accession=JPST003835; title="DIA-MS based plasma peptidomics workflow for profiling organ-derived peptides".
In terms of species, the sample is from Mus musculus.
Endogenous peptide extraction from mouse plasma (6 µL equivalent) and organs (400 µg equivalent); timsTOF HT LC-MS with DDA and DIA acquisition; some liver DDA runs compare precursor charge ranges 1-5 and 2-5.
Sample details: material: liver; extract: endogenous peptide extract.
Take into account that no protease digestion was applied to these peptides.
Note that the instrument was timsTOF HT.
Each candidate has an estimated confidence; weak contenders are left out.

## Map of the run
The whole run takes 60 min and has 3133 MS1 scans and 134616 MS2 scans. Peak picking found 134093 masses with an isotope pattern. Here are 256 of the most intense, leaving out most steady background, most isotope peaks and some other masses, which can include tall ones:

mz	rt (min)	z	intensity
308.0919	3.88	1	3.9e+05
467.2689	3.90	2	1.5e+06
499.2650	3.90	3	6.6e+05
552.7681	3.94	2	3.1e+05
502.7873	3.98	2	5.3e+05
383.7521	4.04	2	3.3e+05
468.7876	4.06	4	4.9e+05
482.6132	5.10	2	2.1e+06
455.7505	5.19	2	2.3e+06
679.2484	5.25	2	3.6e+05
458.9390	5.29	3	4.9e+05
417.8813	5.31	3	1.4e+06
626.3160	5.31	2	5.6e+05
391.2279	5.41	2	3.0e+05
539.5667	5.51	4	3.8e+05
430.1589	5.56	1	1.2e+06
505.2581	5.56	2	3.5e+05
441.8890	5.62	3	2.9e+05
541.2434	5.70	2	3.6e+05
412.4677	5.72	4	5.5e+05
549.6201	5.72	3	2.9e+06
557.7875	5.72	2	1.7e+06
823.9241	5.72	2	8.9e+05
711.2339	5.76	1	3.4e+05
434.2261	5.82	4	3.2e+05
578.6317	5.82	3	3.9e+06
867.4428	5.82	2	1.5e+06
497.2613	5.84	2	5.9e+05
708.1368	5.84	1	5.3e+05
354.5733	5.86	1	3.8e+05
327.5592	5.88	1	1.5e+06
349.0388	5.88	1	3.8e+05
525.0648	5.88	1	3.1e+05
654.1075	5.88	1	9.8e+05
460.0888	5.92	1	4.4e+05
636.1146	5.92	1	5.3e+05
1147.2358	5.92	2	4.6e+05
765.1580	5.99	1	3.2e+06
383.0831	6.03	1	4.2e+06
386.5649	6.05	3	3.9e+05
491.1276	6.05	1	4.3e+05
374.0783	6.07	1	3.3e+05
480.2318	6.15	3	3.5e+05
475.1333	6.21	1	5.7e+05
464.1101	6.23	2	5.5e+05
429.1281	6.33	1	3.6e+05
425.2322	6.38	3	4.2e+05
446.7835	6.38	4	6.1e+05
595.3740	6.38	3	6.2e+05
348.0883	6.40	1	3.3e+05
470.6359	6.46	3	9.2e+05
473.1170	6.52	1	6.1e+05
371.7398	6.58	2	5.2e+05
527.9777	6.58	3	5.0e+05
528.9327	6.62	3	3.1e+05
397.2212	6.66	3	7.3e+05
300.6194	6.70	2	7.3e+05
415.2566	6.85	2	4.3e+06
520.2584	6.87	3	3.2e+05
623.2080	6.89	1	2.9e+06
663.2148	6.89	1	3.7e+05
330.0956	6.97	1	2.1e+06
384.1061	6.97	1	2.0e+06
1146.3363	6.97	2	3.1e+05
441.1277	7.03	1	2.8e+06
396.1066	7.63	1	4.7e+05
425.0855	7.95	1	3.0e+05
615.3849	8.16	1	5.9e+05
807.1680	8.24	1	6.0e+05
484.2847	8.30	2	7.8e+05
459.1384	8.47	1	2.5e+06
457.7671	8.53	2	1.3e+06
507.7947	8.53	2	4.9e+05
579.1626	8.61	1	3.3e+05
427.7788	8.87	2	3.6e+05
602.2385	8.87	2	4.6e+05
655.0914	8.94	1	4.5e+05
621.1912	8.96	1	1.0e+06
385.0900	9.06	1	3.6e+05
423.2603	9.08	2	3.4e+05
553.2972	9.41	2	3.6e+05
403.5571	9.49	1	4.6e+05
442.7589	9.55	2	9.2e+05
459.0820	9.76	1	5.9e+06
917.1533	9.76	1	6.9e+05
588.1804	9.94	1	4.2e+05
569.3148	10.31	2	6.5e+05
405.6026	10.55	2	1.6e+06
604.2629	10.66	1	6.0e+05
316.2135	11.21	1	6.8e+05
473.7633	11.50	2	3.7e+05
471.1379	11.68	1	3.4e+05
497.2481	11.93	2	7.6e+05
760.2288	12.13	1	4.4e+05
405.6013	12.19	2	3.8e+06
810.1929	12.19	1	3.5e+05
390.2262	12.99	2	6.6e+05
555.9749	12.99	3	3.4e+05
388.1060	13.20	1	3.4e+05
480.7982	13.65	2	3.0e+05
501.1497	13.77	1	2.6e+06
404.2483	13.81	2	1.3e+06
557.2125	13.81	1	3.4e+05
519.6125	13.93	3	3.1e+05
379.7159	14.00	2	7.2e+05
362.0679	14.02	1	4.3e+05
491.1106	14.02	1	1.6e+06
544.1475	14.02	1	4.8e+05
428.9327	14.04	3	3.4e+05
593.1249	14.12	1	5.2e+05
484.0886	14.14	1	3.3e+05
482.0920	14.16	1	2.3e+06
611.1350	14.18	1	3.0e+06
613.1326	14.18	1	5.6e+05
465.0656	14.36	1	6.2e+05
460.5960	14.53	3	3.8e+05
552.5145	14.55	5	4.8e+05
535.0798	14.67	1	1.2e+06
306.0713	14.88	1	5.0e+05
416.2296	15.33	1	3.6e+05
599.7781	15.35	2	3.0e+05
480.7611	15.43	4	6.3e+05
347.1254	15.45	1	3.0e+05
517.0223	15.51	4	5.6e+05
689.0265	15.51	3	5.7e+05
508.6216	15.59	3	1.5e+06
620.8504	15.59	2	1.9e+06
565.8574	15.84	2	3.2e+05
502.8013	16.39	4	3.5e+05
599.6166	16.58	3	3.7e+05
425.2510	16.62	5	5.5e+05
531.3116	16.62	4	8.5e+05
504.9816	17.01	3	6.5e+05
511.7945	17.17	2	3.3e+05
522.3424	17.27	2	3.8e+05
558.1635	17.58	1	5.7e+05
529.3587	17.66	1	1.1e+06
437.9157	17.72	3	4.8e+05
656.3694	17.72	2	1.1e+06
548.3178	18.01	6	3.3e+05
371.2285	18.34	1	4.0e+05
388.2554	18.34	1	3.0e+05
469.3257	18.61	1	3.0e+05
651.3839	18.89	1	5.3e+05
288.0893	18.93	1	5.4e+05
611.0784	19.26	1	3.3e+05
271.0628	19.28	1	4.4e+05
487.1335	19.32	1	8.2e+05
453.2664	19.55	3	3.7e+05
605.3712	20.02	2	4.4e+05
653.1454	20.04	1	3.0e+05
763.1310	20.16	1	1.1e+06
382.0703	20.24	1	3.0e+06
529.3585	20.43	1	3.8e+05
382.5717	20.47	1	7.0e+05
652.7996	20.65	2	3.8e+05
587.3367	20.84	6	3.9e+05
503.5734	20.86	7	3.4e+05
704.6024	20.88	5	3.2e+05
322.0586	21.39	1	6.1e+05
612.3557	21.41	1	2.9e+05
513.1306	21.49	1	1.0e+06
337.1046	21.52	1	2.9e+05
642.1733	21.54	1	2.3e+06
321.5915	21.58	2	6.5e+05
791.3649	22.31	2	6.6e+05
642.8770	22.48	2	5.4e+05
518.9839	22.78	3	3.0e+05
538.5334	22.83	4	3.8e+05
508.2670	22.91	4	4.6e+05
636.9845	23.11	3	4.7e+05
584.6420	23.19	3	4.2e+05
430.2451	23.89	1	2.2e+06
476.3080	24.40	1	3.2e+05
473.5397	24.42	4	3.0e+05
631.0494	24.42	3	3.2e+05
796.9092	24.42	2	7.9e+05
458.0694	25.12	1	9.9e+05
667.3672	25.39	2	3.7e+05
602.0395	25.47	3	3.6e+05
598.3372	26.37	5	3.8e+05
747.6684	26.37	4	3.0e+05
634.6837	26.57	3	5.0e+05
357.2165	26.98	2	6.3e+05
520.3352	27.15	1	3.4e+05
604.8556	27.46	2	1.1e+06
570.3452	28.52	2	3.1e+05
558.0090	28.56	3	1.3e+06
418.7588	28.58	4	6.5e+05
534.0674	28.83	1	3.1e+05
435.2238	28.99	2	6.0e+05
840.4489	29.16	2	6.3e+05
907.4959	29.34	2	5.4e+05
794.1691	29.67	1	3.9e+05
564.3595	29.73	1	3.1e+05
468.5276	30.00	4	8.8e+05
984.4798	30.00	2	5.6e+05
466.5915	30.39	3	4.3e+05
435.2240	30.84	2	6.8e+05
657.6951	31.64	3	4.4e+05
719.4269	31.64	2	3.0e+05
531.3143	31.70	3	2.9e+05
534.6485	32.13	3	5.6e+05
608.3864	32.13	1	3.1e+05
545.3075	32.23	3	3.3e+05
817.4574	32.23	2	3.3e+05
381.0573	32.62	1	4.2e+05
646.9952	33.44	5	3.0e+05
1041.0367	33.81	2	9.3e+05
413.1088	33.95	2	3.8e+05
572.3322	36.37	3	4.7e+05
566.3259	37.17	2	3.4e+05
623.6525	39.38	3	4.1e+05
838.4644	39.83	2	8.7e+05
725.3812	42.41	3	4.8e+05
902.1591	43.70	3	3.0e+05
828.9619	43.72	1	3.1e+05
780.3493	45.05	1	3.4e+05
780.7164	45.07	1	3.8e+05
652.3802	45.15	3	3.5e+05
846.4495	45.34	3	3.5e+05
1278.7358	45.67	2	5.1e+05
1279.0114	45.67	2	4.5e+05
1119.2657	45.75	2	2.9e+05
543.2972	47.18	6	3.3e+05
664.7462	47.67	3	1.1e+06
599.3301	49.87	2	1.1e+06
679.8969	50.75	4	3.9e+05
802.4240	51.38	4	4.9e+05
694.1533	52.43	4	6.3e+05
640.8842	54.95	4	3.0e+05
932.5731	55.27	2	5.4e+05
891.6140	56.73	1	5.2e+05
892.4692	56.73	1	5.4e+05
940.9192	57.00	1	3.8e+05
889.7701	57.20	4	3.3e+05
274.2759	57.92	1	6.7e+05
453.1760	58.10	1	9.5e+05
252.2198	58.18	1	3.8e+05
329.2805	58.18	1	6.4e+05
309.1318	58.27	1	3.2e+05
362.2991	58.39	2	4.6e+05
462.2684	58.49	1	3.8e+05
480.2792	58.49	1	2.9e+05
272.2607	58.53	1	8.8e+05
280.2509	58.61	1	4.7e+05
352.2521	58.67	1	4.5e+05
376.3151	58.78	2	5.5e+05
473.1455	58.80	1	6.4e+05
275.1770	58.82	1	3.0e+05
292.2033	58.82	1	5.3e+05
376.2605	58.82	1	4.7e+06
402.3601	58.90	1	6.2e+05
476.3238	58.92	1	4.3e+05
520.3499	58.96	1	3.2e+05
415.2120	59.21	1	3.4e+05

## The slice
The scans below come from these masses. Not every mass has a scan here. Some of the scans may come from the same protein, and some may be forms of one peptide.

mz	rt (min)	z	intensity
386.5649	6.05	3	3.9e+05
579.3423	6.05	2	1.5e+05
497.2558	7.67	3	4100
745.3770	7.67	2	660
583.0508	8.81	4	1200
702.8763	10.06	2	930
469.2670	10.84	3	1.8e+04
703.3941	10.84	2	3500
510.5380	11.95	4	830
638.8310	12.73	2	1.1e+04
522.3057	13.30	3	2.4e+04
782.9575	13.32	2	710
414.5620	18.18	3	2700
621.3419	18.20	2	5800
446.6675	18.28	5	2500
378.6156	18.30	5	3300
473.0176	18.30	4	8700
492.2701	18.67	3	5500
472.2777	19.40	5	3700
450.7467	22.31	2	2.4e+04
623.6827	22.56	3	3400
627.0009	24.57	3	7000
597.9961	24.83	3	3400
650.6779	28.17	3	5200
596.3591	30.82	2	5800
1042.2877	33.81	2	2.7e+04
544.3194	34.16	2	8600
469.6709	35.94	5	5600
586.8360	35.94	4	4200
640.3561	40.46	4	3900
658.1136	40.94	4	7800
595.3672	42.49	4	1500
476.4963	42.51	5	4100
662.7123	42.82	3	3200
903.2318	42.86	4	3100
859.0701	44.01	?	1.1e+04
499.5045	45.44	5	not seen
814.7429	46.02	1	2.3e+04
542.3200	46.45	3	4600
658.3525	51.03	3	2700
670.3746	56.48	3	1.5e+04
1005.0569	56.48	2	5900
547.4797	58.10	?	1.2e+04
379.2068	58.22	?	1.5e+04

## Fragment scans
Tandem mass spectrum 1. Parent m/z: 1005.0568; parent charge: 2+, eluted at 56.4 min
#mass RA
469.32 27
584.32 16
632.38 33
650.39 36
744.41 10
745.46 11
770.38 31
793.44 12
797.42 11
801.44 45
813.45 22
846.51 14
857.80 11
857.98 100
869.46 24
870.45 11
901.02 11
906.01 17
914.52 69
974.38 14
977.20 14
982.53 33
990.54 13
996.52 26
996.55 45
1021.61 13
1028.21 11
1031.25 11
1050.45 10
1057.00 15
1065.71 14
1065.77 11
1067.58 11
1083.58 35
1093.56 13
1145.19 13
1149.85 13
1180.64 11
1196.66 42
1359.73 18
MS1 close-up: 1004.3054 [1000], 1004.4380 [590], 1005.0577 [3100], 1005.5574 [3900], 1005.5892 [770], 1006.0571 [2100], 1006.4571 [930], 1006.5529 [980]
Peptide matches:
- (+42.01)-ANSLRGEVLTLYKNLLY | firm
Fragment matches: 857.98 b15^2+, 914.52 b16^2+, 996.55 parent-17^2+, 801.44 b14^2+, 1196.66 b11, 650.39 y5, 1083.58 b10, 982.53 b9, 770.38 b7, 469.32 int. KNLL, 813.45 y6, 1359.73 b12, 906.01 b16-17^2+, 744.41 b13^2+

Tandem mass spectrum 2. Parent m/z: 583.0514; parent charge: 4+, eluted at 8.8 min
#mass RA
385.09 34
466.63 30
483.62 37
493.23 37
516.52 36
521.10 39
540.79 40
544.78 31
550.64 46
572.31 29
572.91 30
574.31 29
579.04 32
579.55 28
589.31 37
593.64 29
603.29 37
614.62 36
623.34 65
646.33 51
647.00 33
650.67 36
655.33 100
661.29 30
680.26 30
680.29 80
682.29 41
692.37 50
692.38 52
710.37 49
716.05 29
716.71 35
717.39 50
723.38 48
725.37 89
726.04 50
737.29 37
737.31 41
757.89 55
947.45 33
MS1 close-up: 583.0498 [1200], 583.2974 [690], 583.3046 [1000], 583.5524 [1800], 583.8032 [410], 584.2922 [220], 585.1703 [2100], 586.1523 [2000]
Peptide matches:
- MYRGGDGPLHVSRGKTNHPLH | good
Fragment matches: 655.33 b18^3+, 725.37 b20^3+, 680.29 b6, 623.34 y11^2+, 550.64 y15^3+, 737.29 b7, 947.45 b9

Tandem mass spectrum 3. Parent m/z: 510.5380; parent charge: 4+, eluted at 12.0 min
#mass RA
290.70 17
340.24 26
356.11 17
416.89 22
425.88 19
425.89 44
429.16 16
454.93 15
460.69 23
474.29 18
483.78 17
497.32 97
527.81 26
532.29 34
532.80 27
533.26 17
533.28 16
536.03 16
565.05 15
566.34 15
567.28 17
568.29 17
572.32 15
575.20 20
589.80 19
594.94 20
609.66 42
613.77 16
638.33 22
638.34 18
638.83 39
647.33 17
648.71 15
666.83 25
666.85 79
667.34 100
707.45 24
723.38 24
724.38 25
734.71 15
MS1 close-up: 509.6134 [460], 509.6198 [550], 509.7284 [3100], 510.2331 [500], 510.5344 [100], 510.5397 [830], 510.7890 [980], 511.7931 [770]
Peptide matches:
- VIRQPLGPDGSQGFKQRR | good
Fragment matches: 667.34 y12^2+ iso1, 497.32 b4, 666.85 y12^2+, 425.89 y11^3+, 609.66 y16^3+, 532.29 y9^2+, 723.38 y13^2+, 707.45 b6, 638.33 y11^2+, 589.80 y10^2+

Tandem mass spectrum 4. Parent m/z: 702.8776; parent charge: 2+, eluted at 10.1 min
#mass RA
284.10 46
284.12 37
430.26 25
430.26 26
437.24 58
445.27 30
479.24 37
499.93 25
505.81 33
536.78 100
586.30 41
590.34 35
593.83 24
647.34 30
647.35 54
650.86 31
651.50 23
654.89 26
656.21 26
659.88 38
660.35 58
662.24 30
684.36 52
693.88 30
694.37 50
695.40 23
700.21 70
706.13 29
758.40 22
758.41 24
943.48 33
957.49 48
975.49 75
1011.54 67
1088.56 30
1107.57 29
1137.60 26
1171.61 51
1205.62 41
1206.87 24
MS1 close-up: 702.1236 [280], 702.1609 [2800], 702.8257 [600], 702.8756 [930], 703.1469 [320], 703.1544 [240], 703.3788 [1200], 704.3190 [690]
Peptide matches:
- KAVYQGPGSSPVKS | firm
Fragment matches: 536.78 b11^2+, 975.49 b10, 647.35 b6, 1171.61 b12, 694.37 parent-17^2+, 957.49 b10-18, 586.30 b12^2+, 1205.62 y12, 479.24 b10-18^2+, 590.34 b5, 943.48 y10, 1088.56 y11-18, 693.88 parent-18^2+, 430.26 y4, 758.41 y8

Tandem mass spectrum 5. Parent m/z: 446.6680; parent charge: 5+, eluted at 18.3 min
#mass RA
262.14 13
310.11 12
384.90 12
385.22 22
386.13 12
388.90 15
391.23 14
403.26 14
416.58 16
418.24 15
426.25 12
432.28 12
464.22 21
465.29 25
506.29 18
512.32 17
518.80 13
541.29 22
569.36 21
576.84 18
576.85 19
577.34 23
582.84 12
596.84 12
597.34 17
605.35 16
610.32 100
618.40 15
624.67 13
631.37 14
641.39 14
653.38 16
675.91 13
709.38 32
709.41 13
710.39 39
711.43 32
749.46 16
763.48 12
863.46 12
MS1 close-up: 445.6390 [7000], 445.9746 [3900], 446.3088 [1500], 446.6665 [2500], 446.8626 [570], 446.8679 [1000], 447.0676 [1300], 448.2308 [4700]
Peptide matches:
- VLKHRINVKFDAVVGYKDK | good
Fragment matches: 610.32 y5, 711.43 b12^2+, 709.38 y6, 464.22 int. GYKD, 618.40 b10^2+, 675.91 b11^2+, 262.14 y2

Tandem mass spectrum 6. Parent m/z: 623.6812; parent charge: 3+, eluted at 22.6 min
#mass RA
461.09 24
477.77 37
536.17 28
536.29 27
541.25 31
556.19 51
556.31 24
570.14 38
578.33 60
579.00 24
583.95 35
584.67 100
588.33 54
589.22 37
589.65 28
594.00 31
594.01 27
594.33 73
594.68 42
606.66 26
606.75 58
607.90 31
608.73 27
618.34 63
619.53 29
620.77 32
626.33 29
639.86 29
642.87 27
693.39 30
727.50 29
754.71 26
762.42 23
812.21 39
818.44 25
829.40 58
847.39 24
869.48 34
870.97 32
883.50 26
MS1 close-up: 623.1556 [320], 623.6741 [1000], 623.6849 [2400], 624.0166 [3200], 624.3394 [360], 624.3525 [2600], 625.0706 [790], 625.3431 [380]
Peptide matches:
- KNKDVEDPEKIKELIA | tentative
Fragment matches: 578.33 y10^2+, 829.40 b7, 870.97 y15^2+

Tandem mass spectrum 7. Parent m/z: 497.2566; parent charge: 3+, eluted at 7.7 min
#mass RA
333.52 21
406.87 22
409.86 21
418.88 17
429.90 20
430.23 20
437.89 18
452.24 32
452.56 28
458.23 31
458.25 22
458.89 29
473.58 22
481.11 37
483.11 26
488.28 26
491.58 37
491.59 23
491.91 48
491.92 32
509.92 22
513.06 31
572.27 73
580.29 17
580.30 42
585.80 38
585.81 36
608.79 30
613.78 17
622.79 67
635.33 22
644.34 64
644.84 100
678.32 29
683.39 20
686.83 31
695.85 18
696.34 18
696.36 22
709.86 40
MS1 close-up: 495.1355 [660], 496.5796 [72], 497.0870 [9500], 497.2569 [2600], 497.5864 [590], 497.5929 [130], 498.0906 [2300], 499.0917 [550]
Peptide matches:
- AMKQRYYSDTKV | firm
Fragment matches: 644.84 y10^2+ iso1, 572.27 b9^2+, 622.79 b10^2+, 644.34 y10^2+, 491.91 parent-17^3+ iso1, 709.86 y11^2+, 491.58 parent-17^3+, 686.83 b11^2+, 678.32 b11-17^2+, 635.33 y10-18^2+, 580.29 y9^2+, 613.78 b10-18^2+

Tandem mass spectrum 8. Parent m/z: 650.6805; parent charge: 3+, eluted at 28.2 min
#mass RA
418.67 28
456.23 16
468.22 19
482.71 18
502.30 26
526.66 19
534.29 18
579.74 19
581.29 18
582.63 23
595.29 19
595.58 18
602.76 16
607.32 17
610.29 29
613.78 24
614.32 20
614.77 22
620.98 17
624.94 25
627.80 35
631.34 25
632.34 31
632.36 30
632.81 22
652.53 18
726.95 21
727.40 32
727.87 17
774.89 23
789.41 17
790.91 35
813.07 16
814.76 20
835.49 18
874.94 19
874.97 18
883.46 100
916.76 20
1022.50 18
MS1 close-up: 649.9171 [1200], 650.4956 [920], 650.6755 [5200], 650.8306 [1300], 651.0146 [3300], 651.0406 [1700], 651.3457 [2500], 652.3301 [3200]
Peptide matches:
- AIGQQLAHQMQLEGGKQL | tentative
Fragment matches: 883.46 y16^2+, 790.91 y14^2+, 727.40 y7-17, 502.30 y5, 631.34 y6, 614.32 y6-17, 595.29 b11-17^2+, 874.94 y16-17^2+

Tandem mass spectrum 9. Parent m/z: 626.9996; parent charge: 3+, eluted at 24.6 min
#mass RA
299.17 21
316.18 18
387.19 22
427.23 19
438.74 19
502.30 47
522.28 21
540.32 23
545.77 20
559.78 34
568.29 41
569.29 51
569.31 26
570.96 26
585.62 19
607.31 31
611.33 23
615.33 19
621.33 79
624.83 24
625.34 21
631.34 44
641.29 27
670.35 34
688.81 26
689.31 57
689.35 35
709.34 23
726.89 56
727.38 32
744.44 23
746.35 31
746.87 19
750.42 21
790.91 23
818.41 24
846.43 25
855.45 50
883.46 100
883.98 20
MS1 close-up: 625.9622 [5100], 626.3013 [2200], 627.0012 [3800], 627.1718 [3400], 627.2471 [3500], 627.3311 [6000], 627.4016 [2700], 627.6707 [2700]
Peptide matches:
- IGQQLAHQMQLEGGKQL | firm
Fragment matches: 883.46 y16^2+, 621.33 parent-17^3+, 726.89 y13^2+, 855.45 y8-17, 502.30 y5, 631.34 y6, 568.29 b10^2+, 689.35 b12^2+, 559.78 b10-17^2+, 670.35 y12^2+, 846.43 y15-17^2+, 624.83 b11^2+, 540.32 b5, 709.34 b13-17^2+, 744.44 y7, 790.91 y14^2+, 299.17 b3, 427.23 b4, 438.74 b8^2+, 316.18 y6^2+

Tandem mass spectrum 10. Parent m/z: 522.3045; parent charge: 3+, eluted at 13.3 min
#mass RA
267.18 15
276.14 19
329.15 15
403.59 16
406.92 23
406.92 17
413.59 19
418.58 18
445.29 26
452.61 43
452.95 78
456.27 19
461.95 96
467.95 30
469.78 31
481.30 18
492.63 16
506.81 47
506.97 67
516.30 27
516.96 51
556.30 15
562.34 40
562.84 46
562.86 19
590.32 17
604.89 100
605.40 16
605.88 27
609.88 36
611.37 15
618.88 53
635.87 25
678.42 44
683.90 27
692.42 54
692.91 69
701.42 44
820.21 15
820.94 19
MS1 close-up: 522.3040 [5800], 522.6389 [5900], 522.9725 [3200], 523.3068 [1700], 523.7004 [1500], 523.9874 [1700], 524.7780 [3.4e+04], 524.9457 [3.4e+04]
Peptide matches:
- GRLTKPERGKLFY | good
Fragment matches: 692.91 b12^2+ iso1, 692.42 b12^2+, 618.88 b11^2+, 562.84 b10^2+ iso1, 562.34 b10^2+, 609.88 b11-18^2+, 469.78 b8^2+, 683.90 b12-17^2+, 516.30 parent-18^3+, 329.15 y2

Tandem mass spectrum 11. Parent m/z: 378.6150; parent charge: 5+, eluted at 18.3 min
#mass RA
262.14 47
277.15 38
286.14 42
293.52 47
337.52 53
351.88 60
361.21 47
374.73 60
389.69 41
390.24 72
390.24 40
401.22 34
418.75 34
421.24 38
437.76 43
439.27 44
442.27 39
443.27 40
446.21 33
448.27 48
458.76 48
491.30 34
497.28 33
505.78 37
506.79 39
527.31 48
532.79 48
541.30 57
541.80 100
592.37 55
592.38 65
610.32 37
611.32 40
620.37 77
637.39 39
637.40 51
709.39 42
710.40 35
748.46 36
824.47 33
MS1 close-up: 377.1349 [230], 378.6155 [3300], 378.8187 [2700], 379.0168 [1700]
Relative to scan 5, the neutral mass is about 340.27 Da lighter. The peaks in common include that scan's y2, y5 and y6. Shifted by that mass, divided by the ion's charge: that scan's b10^2+ to 448.27 (b7^2+ here), b11^2+ to 505.78 (b8^2+ here), b12^2+ to 541.30 (b9^2+ here).
Peptide matches:
- HRINVKFDAVVGYKDK | firm
Fragment matches: 620.37 b5, 390.24 y3, 374.73 b6^2+, 541.30 b9^2+, 592.37 a5, 337.52 b8^3+, 448.27 b7^2+, 532.79 b9-17^2+, 361.21 b9^3+, 262.14 y2, 439.27 b7-18^2+, 709.39 y6, 286.14 int. DAV, 277.15 b2-17, 505.78 b8^2+, 610.32 y5, 748.46 b6

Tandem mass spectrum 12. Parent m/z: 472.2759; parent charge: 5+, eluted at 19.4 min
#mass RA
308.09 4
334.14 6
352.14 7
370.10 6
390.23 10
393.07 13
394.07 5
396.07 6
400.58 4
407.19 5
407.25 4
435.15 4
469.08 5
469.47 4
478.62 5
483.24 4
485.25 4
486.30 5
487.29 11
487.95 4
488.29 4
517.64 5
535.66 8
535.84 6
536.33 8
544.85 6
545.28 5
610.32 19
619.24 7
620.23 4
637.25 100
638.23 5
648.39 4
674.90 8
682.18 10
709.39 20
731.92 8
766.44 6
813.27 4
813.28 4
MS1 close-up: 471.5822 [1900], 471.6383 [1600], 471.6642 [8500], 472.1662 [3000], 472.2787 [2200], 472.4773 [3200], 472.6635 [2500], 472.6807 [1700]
Relative to scan 11, the neutral mass is about 468.30 Da heavier. The peaks in common include scan 11's y3, y5 and y6.
Peptide matches:
- QVLKHRINVKFDAVVGYKDK | tentative
Fragment matches: 709.39 y6, 610.32 y5, 390.23 y3, 536.33 b9-17^2+, 334.14 int. FDA, 544.85 b9^2+, 766.44 b13-18^2+, 535.84 b9-18^2+, 486.30 b8-18^2+, 407.19 int. YKD, 407.25 int. HRI

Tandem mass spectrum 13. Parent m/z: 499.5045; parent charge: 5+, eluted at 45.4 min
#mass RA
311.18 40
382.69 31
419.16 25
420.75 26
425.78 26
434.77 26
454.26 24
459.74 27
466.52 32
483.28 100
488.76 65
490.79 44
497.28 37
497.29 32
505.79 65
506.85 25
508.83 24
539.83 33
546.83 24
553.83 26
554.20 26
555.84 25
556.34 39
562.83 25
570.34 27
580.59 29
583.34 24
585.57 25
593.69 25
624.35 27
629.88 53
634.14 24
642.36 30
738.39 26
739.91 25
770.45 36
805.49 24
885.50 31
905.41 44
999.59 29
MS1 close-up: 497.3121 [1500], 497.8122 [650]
Peptide matches:
- DRAKVNVNLLIFLLNKKFYGK | good
Fragment matches: 505.79 b9^2+, 490.79 y8-17^2+, 497.28 b9-17^2+, 770.45 y6, 642.36 y5, 570.34 b5, 555.84 y9^2+, 805.49 b14^2+

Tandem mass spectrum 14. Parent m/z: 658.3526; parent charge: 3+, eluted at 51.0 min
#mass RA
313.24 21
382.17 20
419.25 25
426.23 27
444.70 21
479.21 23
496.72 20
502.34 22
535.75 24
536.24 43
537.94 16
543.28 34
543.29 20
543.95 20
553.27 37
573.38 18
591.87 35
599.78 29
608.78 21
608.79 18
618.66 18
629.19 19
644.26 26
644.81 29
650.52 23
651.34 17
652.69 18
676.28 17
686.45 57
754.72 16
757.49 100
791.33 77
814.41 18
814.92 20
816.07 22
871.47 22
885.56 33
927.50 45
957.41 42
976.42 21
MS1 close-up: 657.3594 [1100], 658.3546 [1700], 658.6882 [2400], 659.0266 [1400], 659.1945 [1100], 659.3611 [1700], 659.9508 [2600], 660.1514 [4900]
Peptide matches:
- AARDDDFPSLQAIARIIT | firm
Fragment matches: 757.49 y7, 791.33 b7, 686.45 y6, 927.50 b17^2+, 536.24 b10-17^2+, 957.41 b9-18, 591.87 y11^2+, 885.56 y8, 599.78 b11-18^2+, 426.23 int. PSLQ, 644.26 b6, 535.75 b10-18^2+, 479.21 b9-18^2+, 502.34 y4, 444.70 b8^2+, 608.78 b11^2+, 814.92 b15^2+ iso1, 573.38 y5, 814.41 b15^2+, 652.69 parent-17^3+

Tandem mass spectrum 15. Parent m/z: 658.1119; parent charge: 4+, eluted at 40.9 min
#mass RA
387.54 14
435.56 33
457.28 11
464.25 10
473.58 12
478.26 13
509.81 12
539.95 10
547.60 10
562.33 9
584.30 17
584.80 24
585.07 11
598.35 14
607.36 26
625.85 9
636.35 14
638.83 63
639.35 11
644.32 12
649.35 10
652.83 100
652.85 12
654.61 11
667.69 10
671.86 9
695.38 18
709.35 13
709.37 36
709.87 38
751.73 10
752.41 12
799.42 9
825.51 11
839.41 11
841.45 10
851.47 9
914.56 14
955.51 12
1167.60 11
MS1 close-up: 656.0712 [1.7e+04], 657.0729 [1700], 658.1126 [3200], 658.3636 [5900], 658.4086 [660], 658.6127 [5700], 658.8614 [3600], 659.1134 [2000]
Peptide matches:
- GSHGARLLYPDHIPTTPLQKMLLA | tentative
Fragment matches: 652.83 b12^2+, 709.87 b13^2+ iso1, 709.37 b13^2+, 435.56 b12^3+, 584.80 b11^2+ iso1, 584.30 b11^2+, 598.35 y11-17^2+, 478.26 b9^2+, 644.32 b12-17^2+, 955.51 b9, 1167.60 b11, 457.28 y8^2+, 799.42 b15-18^2+

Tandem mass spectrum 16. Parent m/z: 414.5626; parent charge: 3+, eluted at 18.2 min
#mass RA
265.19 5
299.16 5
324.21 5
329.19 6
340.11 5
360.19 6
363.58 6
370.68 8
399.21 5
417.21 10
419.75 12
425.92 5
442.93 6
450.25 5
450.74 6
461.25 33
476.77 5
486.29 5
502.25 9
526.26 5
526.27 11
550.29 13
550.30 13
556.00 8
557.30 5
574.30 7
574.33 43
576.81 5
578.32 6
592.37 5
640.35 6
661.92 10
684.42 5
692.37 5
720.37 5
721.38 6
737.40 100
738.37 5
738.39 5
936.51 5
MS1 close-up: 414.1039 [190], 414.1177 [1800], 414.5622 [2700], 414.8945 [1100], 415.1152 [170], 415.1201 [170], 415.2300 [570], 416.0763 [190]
Peptide matches:
- AAFSKYLTARN | firm
Fragment matches: 737.40 y6, 574.33 y5, 461.25 y4, 550.29 y9^2+, 329.19 int. TAR, 360.19 y3, 557.30 y5-17, 476.77 y8^2+, 576.81 y10-18^2+, 526.26 int. FSKY, 720.37 y6-17

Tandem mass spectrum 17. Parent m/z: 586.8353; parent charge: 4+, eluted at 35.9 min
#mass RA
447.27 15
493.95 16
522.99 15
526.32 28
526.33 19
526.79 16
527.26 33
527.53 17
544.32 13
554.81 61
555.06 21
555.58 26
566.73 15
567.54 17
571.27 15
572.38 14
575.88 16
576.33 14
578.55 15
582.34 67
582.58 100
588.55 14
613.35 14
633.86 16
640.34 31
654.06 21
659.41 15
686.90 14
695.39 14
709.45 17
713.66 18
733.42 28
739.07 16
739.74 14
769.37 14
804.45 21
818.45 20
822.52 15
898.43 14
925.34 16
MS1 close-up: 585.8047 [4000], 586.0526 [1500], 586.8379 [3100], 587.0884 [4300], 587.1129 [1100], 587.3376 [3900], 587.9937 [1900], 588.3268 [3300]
Peptide matches:
- (+42.01)-ADRAALEELVRLQGAHVRGLK | good
Fragment matches: 582.58 parent-17^4+, 582.34 parent-18^4+, 527.26 b5, 640.34 b6, 733.42 b20^3+, 654.06 y18^3+, 818.45 b15^2+, 709.45 y6, 572.38 y5, 769.37 b7, 898.43 b8

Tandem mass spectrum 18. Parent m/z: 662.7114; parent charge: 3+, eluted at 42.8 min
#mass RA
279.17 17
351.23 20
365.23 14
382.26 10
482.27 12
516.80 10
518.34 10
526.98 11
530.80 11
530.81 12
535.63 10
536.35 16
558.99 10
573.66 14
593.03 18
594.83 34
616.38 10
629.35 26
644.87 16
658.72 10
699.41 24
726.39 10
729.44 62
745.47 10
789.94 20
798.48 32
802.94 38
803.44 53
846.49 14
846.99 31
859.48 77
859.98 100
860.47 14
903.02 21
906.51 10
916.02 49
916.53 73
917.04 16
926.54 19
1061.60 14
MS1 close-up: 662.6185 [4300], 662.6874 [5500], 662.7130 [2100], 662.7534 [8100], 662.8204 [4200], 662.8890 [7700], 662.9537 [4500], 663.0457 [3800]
Peptide matches:
- RPKSFIPSFQVYKLLY | firm
Fragment matches: 729.44 b6, 803.44 y13^2+ iso1, 802.94 y13^2+, 594.83 b10^2+, 798.48 y6, 629.35 y10^2+, 699.41 y5, 903.02 b15^2+, 789.94 b13^2+, 926.54 y7, 536.35 y4, 365.23 b6^2+, 846.49 b14^2+, 530.80 b9^2+, 382.26 b3, 535.63 y13^3+, 518.34 y4-18, 906.51 y15-18^2+

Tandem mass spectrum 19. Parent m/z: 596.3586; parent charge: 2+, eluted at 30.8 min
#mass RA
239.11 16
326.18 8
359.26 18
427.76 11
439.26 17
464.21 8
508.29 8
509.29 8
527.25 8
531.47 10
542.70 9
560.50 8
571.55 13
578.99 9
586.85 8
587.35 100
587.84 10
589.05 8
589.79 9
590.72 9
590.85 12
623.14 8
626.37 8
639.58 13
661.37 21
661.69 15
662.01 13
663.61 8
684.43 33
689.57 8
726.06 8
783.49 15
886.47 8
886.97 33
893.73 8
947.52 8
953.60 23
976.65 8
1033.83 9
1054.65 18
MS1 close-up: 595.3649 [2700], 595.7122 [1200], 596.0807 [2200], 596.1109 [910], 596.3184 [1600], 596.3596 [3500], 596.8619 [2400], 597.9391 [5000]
Peptide matches:
- HTAVVPLDLVK | firm
Fragment matches: 587.35 parent-18^2+, 684.43 y6, 953.60 y9, 359.26 y3, 1054.65 y10, 439.26 int. PLDL, 239.11 b2, 783.49 y7, 587.84 parent-17^2+, 508.29 b5

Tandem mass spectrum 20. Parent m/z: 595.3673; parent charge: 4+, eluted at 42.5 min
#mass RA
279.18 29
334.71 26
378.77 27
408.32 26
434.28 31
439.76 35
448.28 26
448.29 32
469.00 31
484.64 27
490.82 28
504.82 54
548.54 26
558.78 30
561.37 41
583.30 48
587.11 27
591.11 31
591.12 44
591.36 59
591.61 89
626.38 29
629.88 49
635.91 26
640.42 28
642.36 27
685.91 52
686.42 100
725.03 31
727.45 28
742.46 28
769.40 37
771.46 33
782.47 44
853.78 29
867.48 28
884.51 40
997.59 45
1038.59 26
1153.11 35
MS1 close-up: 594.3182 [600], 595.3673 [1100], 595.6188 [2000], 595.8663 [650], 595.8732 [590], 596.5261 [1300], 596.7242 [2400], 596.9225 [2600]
Peptide matches:
- RAKVNVNLLIFLLNKKFYGK | good
Fragment matches: 591.61 parent-17^4+ iso2, 591.36 parent-17^4+ iso1, 504.82 b9^2+, 685.91 y11^2+, 997.59 y8, 782.47 b7, 561.37 b10^2+, 884.51 y7, 439.76 b8-17^2+, 591.11 parent-17^4+, 626.38 b11-17^2+, 742.46 y12^2+, 867.48 y7-17, 642.36 y5, 334.71 b6^2+, 448.28 b8^2+

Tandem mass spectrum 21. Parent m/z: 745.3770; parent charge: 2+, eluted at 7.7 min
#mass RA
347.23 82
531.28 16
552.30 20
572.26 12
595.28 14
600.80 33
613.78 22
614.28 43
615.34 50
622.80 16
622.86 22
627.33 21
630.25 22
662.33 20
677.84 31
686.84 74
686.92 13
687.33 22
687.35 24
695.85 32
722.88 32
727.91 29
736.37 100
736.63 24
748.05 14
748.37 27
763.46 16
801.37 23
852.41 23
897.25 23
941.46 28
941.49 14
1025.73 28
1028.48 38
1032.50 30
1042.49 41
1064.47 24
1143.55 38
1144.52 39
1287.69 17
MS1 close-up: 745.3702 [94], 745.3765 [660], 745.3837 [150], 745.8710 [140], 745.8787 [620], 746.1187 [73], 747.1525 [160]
Same neutral mass as scan 7, in a different charge state and at about the same time. Recurring here: that scan's b9^2+, b10^2+ and b11^2+.
Peptide matches:
- AMKQRYYSDTKV | firm
Fragment matches: 736.37 parent-18^2+, 347.23 y3, 686.84 b11^2+, 615.34 b5, 614.28 b10-17^2+, 1143.55 b9, 1028.48 b8, 677.84 b11-18^2+, 941.46 b7, 613.78 b10-18^2+, 1287.69 y10, 531.28 y5-18, 622.80 b10^2+, 572.26 b9^2+

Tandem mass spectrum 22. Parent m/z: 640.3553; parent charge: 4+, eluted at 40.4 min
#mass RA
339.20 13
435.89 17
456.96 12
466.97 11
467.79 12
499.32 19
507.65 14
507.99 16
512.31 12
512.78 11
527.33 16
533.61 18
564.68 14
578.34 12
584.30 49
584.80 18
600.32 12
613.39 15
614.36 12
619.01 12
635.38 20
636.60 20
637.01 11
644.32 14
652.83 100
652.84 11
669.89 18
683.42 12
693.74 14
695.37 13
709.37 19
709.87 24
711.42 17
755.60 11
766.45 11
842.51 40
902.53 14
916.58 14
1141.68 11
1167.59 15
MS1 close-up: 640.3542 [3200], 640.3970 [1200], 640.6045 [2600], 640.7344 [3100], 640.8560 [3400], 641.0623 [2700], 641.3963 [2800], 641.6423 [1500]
Peptide matches:
- GSHGARLLYPDHIPTTPLQKMLL | tentative
Fragment matches: 652.83 b12^2+, 584.30 b11^2+, 842.51 y7, 709.87 b13^2+ iso1, 709.37 b13^2+, 711.42 int. PLQKML, 1167.59 b11, 644.32 b12-17^2+, 339.20 int. PLQ, 1141.68 y10

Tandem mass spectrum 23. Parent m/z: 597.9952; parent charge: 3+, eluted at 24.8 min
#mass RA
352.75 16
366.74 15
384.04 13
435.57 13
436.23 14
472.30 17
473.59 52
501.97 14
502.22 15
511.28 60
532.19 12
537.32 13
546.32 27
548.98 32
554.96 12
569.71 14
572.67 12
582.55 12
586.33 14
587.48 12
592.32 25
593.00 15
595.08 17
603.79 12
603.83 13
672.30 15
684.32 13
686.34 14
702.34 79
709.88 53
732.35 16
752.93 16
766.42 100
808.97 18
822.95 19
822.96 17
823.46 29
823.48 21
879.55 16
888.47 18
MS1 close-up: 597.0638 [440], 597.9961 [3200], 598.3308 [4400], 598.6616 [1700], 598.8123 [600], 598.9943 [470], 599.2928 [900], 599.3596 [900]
Peptide matches:
- SRLTEDPNHRVLLLE | good
Fragment matches: 766.42 b13^2+, 702.34 b6, 709.88 b12^2+, 823.46 b14^2+ iso1, 592.32 parent-17^3+, 822.96 b14^2+, 879.55 y7

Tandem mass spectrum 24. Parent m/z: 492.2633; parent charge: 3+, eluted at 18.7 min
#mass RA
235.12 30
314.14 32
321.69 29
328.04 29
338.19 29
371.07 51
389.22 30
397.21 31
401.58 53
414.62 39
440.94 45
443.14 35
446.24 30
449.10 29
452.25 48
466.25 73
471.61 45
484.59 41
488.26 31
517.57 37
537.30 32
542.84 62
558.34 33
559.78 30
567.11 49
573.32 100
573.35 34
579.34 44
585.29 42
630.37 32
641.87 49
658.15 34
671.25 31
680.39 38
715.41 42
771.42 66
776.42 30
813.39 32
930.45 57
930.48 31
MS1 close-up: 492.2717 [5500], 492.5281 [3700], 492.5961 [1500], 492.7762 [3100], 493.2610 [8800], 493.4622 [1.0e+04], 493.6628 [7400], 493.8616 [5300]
Peptide matches:
- PRPPPPEMPESLK | good
Fragment matches: 573.32 y5, 771.42 b7, 930.45 y8, 321.69 b6^2+

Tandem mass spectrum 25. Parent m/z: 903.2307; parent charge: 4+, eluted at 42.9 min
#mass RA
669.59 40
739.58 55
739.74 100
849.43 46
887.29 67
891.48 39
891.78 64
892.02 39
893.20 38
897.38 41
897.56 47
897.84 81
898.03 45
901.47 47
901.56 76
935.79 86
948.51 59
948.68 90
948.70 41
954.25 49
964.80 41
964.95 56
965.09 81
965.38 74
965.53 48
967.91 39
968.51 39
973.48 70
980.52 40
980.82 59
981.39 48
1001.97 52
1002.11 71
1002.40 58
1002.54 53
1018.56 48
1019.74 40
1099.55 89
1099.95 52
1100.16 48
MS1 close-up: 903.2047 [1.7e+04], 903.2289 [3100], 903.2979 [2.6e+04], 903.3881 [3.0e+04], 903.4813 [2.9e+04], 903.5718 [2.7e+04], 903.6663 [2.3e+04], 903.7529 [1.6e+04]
Peptide matches: not identified

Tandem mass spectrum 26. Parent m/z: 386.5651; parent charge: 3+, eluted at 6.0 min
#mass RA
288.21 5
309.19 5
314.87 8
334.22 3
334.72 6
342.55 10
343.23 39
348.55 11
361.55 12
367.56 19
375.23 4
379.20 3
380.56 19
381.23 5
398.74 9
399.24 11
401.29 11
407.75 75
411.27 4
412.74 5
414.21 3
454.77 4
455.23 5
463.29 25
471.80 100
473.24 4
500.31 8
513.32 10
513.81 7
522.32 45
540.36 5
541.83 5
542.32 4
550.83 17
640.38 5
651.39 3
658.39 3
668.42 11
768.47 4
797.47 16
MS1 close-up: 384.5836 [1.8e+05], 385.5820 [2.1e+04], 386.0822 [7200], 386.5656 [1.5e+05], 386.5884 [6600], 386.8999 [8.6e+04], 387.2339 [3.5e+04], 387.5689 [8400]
Peptide matches:
- GGTKEQRILR | firm
Fragment matches: 471.80 y7^2+, 407.75 y6^2+, 522.32 y8^2+, 343.23 y5^2+, 463.29 y7-17^2+, 367.56 y9^3+, 380.56 parent-18^3+, 550.83 y9^2+, 797.47 y6-17, 401.29 y3, 668.42 y5-17, 399.24 y6-17^2+, 348.55 y8^3+, 513.32 y8-18^2+, 398.74 y6-18^2+, 314.87 y7^3+, 513.81 y8-17^2+, 334.72 y5-17^2+, 288.21 y2, 541.83 y9-18^2+, 455.23 b5-18, 540.36 y4-17, 542.32 y9-17^2+, 473.24 b5, 379.20 b7^2+, 414.21 int. EQR

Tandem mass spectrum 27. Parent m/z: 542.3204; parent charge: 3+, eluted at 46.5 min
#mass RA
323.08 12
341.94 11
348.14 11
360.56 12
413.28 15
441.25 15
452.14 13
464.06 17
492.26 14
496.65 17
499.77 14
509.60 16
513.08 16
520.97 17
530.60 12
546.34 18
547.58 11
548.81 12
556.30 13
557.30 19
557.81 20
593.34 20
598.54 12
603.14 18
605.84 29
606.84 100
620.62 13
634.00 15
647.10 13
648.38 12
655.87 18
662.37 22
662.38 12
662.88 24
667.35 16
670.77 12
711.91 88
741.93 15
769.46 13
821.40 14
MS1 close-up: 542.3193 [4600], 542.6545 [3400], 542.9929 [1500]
Peptide matches:
- HLSSNKFSVLVPLLA | good
Fragment matches: 606.84 b11^2+, 711.91 b13^2+, 557.30 b10^2+, 667.35 b6, 413.28 y4, 492.26 b9-17^2+

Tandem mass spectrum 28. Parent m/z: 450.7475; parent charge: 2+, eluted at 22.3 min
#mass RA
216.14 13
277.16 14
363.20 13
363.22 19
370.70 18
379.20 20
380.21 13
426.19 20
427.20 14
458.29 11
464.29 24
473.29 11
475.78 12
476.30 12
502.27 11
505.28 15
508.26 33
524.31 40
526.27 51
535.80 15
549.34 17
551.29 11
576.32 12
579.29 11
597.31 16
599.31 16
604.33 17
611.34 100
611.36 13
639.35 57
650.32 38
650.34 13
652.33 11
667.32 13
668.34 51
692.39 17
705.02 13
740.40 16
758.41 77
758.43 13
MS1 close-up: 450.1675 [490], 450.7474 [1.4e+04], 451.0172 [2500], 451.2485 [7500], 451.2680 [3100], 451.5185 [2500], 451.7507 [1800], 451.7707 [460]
Peptide matches:
- AAFSKYLT | firm
Fragment matches: 611.34 y5, 758.41 y6, 526.27 int. FSKY, 668.34 b6, 524.31 y4, 650.32 b6-18, 379.20 int. SKY, 370.70 y6-18^2+, 740.40 y6-18, 505.28 b5, 363.20 int. FSK

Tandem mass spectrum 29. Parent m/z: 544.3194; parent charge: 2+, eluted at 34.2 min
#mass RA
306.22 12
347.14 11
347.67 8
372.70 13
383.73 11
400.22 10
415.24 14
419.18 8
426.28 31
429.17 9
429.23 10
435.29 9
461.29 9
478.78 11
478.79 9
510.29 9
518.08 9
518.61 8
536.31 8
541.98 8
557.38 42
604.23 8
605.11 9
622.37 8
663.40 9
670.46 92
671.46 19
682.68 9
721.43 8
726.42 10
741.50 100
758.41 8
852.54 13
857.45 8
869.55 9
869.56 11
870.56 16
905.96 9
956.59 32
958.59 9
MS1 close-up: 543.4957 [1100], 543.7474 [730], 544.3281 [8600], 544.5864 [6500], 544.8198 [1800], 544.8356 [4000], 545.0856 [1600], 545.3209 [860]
Peptide matches:
- MSQALGRIVL | firm
Fragment matches: 741.50 y7, 670.46 y6, 557.38 y5, 956.59 y9, 852.54 y8-17, 372.70 b7^2+, 347.14 b3, 869.56 y8, 478.78 b9^2+, 429.23 b8^2+, 857.45 b8

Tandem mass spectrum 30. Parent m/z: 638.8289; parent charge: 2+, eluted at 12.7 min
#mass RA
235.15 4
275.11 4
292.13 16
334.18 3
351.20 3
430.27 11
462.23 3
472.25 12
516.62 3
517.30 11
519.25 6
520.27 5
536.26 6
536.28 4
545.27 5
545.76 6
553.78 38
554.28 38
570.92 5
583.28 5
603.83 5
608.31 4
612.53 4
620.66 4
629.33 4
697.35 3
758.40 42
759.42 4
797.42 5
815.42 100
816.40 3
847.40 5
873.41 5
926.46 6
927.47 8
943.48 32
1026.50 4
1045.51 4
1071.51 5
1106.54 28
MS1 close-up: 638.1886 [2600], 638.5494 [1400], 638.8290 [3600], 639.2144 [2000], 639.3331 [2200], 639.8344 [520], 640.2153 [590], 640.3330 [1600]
Relative to scan 4, this peptide measures about 128.10 Da lighter. Shared peaks include scan 4's y4, y8 and y10. Moved by the same mass: that scan's b6 to 519.25 (b5 here), b10 to 847.40 (b9 here).
Peptide matches:
- AVYQGPGSSPVKS | firm
Fragment matches: 815.42 y9, 758.40 y8, 554.28 y11^2+ iso1, 553.78 y11^2+, 943.48 y10, 1106.54 y11, 292.13 int. YQ, 472.25 y10^2+, 430.27 y4, 517.30 y5, 926.46 y10-17, 519.25 b5, 797.42 y9-18, 545.27 y11-17^2+, 847.40 b9, 1026.50 b11-17, 334.18 b3, 462.23 b4

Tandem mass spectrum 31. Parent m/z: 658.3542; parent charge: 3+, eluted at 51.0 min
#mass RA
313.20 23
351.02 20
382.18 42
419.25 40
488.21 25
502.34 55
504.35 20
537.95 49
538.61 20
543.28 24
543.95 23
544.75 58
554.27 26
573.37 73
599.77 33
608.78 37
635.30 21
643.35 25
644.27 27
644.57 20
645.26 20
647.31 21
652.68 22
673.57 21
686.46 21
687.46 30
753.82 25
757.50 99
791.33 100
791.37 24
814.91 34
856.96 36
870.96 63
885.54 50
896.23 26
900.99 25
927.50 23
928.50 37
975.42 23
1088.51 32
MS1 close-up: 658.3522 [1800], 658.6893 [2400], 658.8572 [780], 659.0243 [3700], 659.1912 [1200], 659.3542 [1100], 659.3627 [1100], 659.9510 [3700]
The same precursor as scan 14 and at about the same time. Shared peaks include that scan's b7, b11^2+, b17^2+, y4, y5, y6, y7 and y8.
Peptide matches:
- AARDDDFPSLQAIARIIT | firm
Fragment matches: 791.33 b7, 757.50 y7, 573.37 y5, 870.96 b16^2+, 544.75 b10^2+, 502.34 y4, 885.54 y8, 608.78 b11^2+, 599.77 b11-18^2+, 1088.51 b10, 644.27 b6, 488.21 b9^2+, 927.50 b17^2+, 975.42 b9, 652.68 parent-17^3+, 635.30 b12-18^2+, 686.46 y6

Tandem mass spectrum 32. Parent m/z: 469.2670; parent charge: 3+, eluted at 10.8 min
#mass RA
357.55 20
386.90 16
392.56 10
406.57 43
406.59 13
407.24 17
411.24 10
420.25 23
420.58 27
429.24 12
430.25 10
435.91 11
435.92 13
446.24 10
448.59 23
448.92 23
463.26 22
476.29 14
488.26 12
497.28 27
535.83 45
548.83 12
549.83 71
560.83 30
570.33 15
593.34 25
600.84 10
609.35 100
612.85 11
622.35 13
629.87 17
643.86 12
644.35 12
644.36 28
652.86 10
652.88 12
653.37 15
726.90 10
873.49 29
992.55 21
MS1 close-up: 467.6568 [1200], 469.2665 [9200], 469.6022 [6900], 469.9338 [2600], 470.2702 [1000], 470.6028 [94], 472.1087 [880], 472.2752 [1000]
Peptide matches:
- TSPKGPSRKSLFT | firm
Fragment matches: 609.35 y11^2+, 406.57 y11^3+, 560.83 y10^2+, 644.36 y12-17^2+, 463.26 parent-18^3+, 992.55 y9, 653.37 y12^2+ iso1, 570.33 b11^2+, 643.86 b12^2+, 488.26 y9-17^2+, 652.86 y12^2+, 600.84 y11-17^2+

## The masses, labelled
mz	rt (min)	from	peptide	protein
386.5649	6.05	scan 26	GGTKEQRILR	Comt
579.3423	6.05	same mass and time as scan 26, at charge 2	GGTKEQRILR	Comt
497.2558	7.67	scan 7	AMKQRYYSDTKV	Etfrf1
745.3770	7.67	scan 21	AMKQRYYSDTKV	Etfrf1
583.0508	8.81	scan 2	MYRGGDGPLHVSRGKTNHPLH	Chdh
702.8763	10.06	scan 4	KAVYQGPGSSPVKS	Comt
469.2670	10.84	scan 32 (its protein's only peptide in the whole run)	TSPKGPSRKSLFT	Mtus1 (rests on one peptide)
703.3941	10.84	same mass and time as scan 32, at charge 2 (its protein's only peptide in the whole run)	TSPKGPSRKSLFT	Mtus1 (rests on one peptide)
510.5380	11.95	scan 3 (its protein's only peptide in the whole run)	VIRQPLGPDGSQGFKQRR	Szrd1 (rests on one peptide)
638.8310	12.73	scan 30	AVYQGPGSSPVKS	Comt
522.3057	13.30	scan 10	GRLTKPERGKLFY	Abcd3
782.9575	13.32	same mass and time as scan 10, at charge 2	GRLTKPERGKLFY	Abcd3
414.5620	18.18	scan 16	AAFSKYLTARN	Abcd3
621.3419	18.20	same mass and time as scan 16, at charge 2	AAFSKYLTARN	Abcd3
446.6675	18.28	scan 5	VLKHRINVKFDAVVGYKDK	Hsd17b11
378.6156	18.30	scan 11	HRINVKFDAVVGYKDK	Hsd17b11
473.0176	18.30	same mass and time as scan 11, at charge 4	HRINVKFDAVVGYKDK	Hsd17b11
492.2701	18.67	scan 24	PRPPPPEMPESLK	Slc25a3
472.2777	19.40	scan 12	QVLKHRINVKFDAVVGYKDK (uncertain)	Hsd17b11, if the peptide is right
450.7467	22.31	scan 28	AAFSKYLT	Abcd3
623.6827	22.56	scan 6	KNKDVEDPEKIKELIA (uncertain)	Etfrf1, if the peptide is right
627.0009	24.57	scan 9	IGQQLAHQMQLEGGKQL	Slx9
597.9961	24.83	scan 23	SRLTEDPNHRVLLLE	Chdh
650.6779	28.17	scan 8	AIGQQLAHQMQLEGGKQL (uncertain)	Slx9, if the peptide is right
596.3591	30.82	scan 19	HTAVVPLDLVK	Slc25a3
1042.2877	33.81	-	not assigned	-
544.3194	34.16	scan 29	MSQALGRIVL	Abcd3
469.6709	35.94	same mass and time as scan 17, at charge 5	(+42.01)-ADRAALEELVRLQGAHVRGLK	Hars1
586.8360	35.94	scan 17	(+42.01)-ADRAALEELVRLQGAHVRGLK	Hars1
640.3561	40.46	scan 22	GSHGARLLYPDHIPTTPLQKMLL (uncertain)	Coq4, if the peptide is right
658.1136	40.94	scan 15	GSHGARLLYPDHIPTTPLQKMLLA (uncertain)	Coq4, if the peptide is right
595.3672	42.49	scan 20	RAKVNVNLLIFLLNKKFYGK	Iqgap1
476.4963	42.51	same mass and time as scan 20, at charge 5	RAKVNVNLLIFLLNKKFYGK	Iqgap1
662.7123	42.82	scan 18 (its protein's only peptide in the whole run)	RPKSFIPSFQVYKLLY	Sec16b (rests on one peptide)
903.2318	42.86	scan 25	not assigned	-
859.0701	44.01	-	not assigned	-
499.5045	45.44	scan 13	DRAKVNVNLLIFLLNKKFYGK	Iqgap1
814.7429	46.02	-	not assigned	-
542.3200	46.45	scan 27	HLSSNKFSVLVPLLA	Nudt7
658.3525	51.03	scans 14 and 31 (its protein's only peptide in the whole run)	AARDDDFPSLQAIARIIT	Znf598 (rests on one peptide)
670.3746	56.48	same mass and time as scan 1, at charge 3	(+42.01)-ANSLRGEVLTLYKNLLY	Etfrf1
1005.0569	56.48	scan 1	(+42.01)-ANSLRGEVLTLYKNLLY	Etfrf1
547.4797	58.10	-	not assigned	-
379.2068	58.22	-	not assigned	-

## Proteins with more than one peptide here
- Scans 1, 7 and 21: 2 peptides of Electron transfer flavoprotein regulatory factor 1 (Etfrf1, Q91V16). These scans cover residues 2-18 and 75-86 of its 86 residues. Scan 6 may belong here too.
- Scans 2 and 23: 2 peptides of Choline dehydrogenase, mitochondrial (Chdh, Q8BJ64). These scans cover residues 59-73 and 181-201 of its 596 residues.
- Scans 4, 26 and 30: 3 peptides of Catechol O-methyltransferase (Comt, O88587). These scans cover residues 45-54 and 252-265 of its 265 residues.
- Scans 5 and 11: 2 peptides of Estradiol 17-beta-dehydrogenase 11 (Hsd17b11, Q9EQ06). These scans cover residues 280-298 of its 298 residues. Scan 12 may belong here too.
- Scans 10, 16, 28 and 29: 4 peptides of ATP-binding cassette sub-family D member 3 (Abcd3, P55096). These scans cover residues 2-12, 367-376 and 495-507 of its 659 residues.
- Scans 13 and 20: 2 peptides of Ras GTPase-activating-like protein IQGAP1 (Iqgap1, Q9JKF1). These scans cover residues 1637-1657 of its 1657 residues.
- Scans 19 and 24: 2 peptides of Solute carrier family 25 member 3 (Slc25a3, Q8VEM8). These scans cover residues 75-85 and 338-350 of its 357 residues.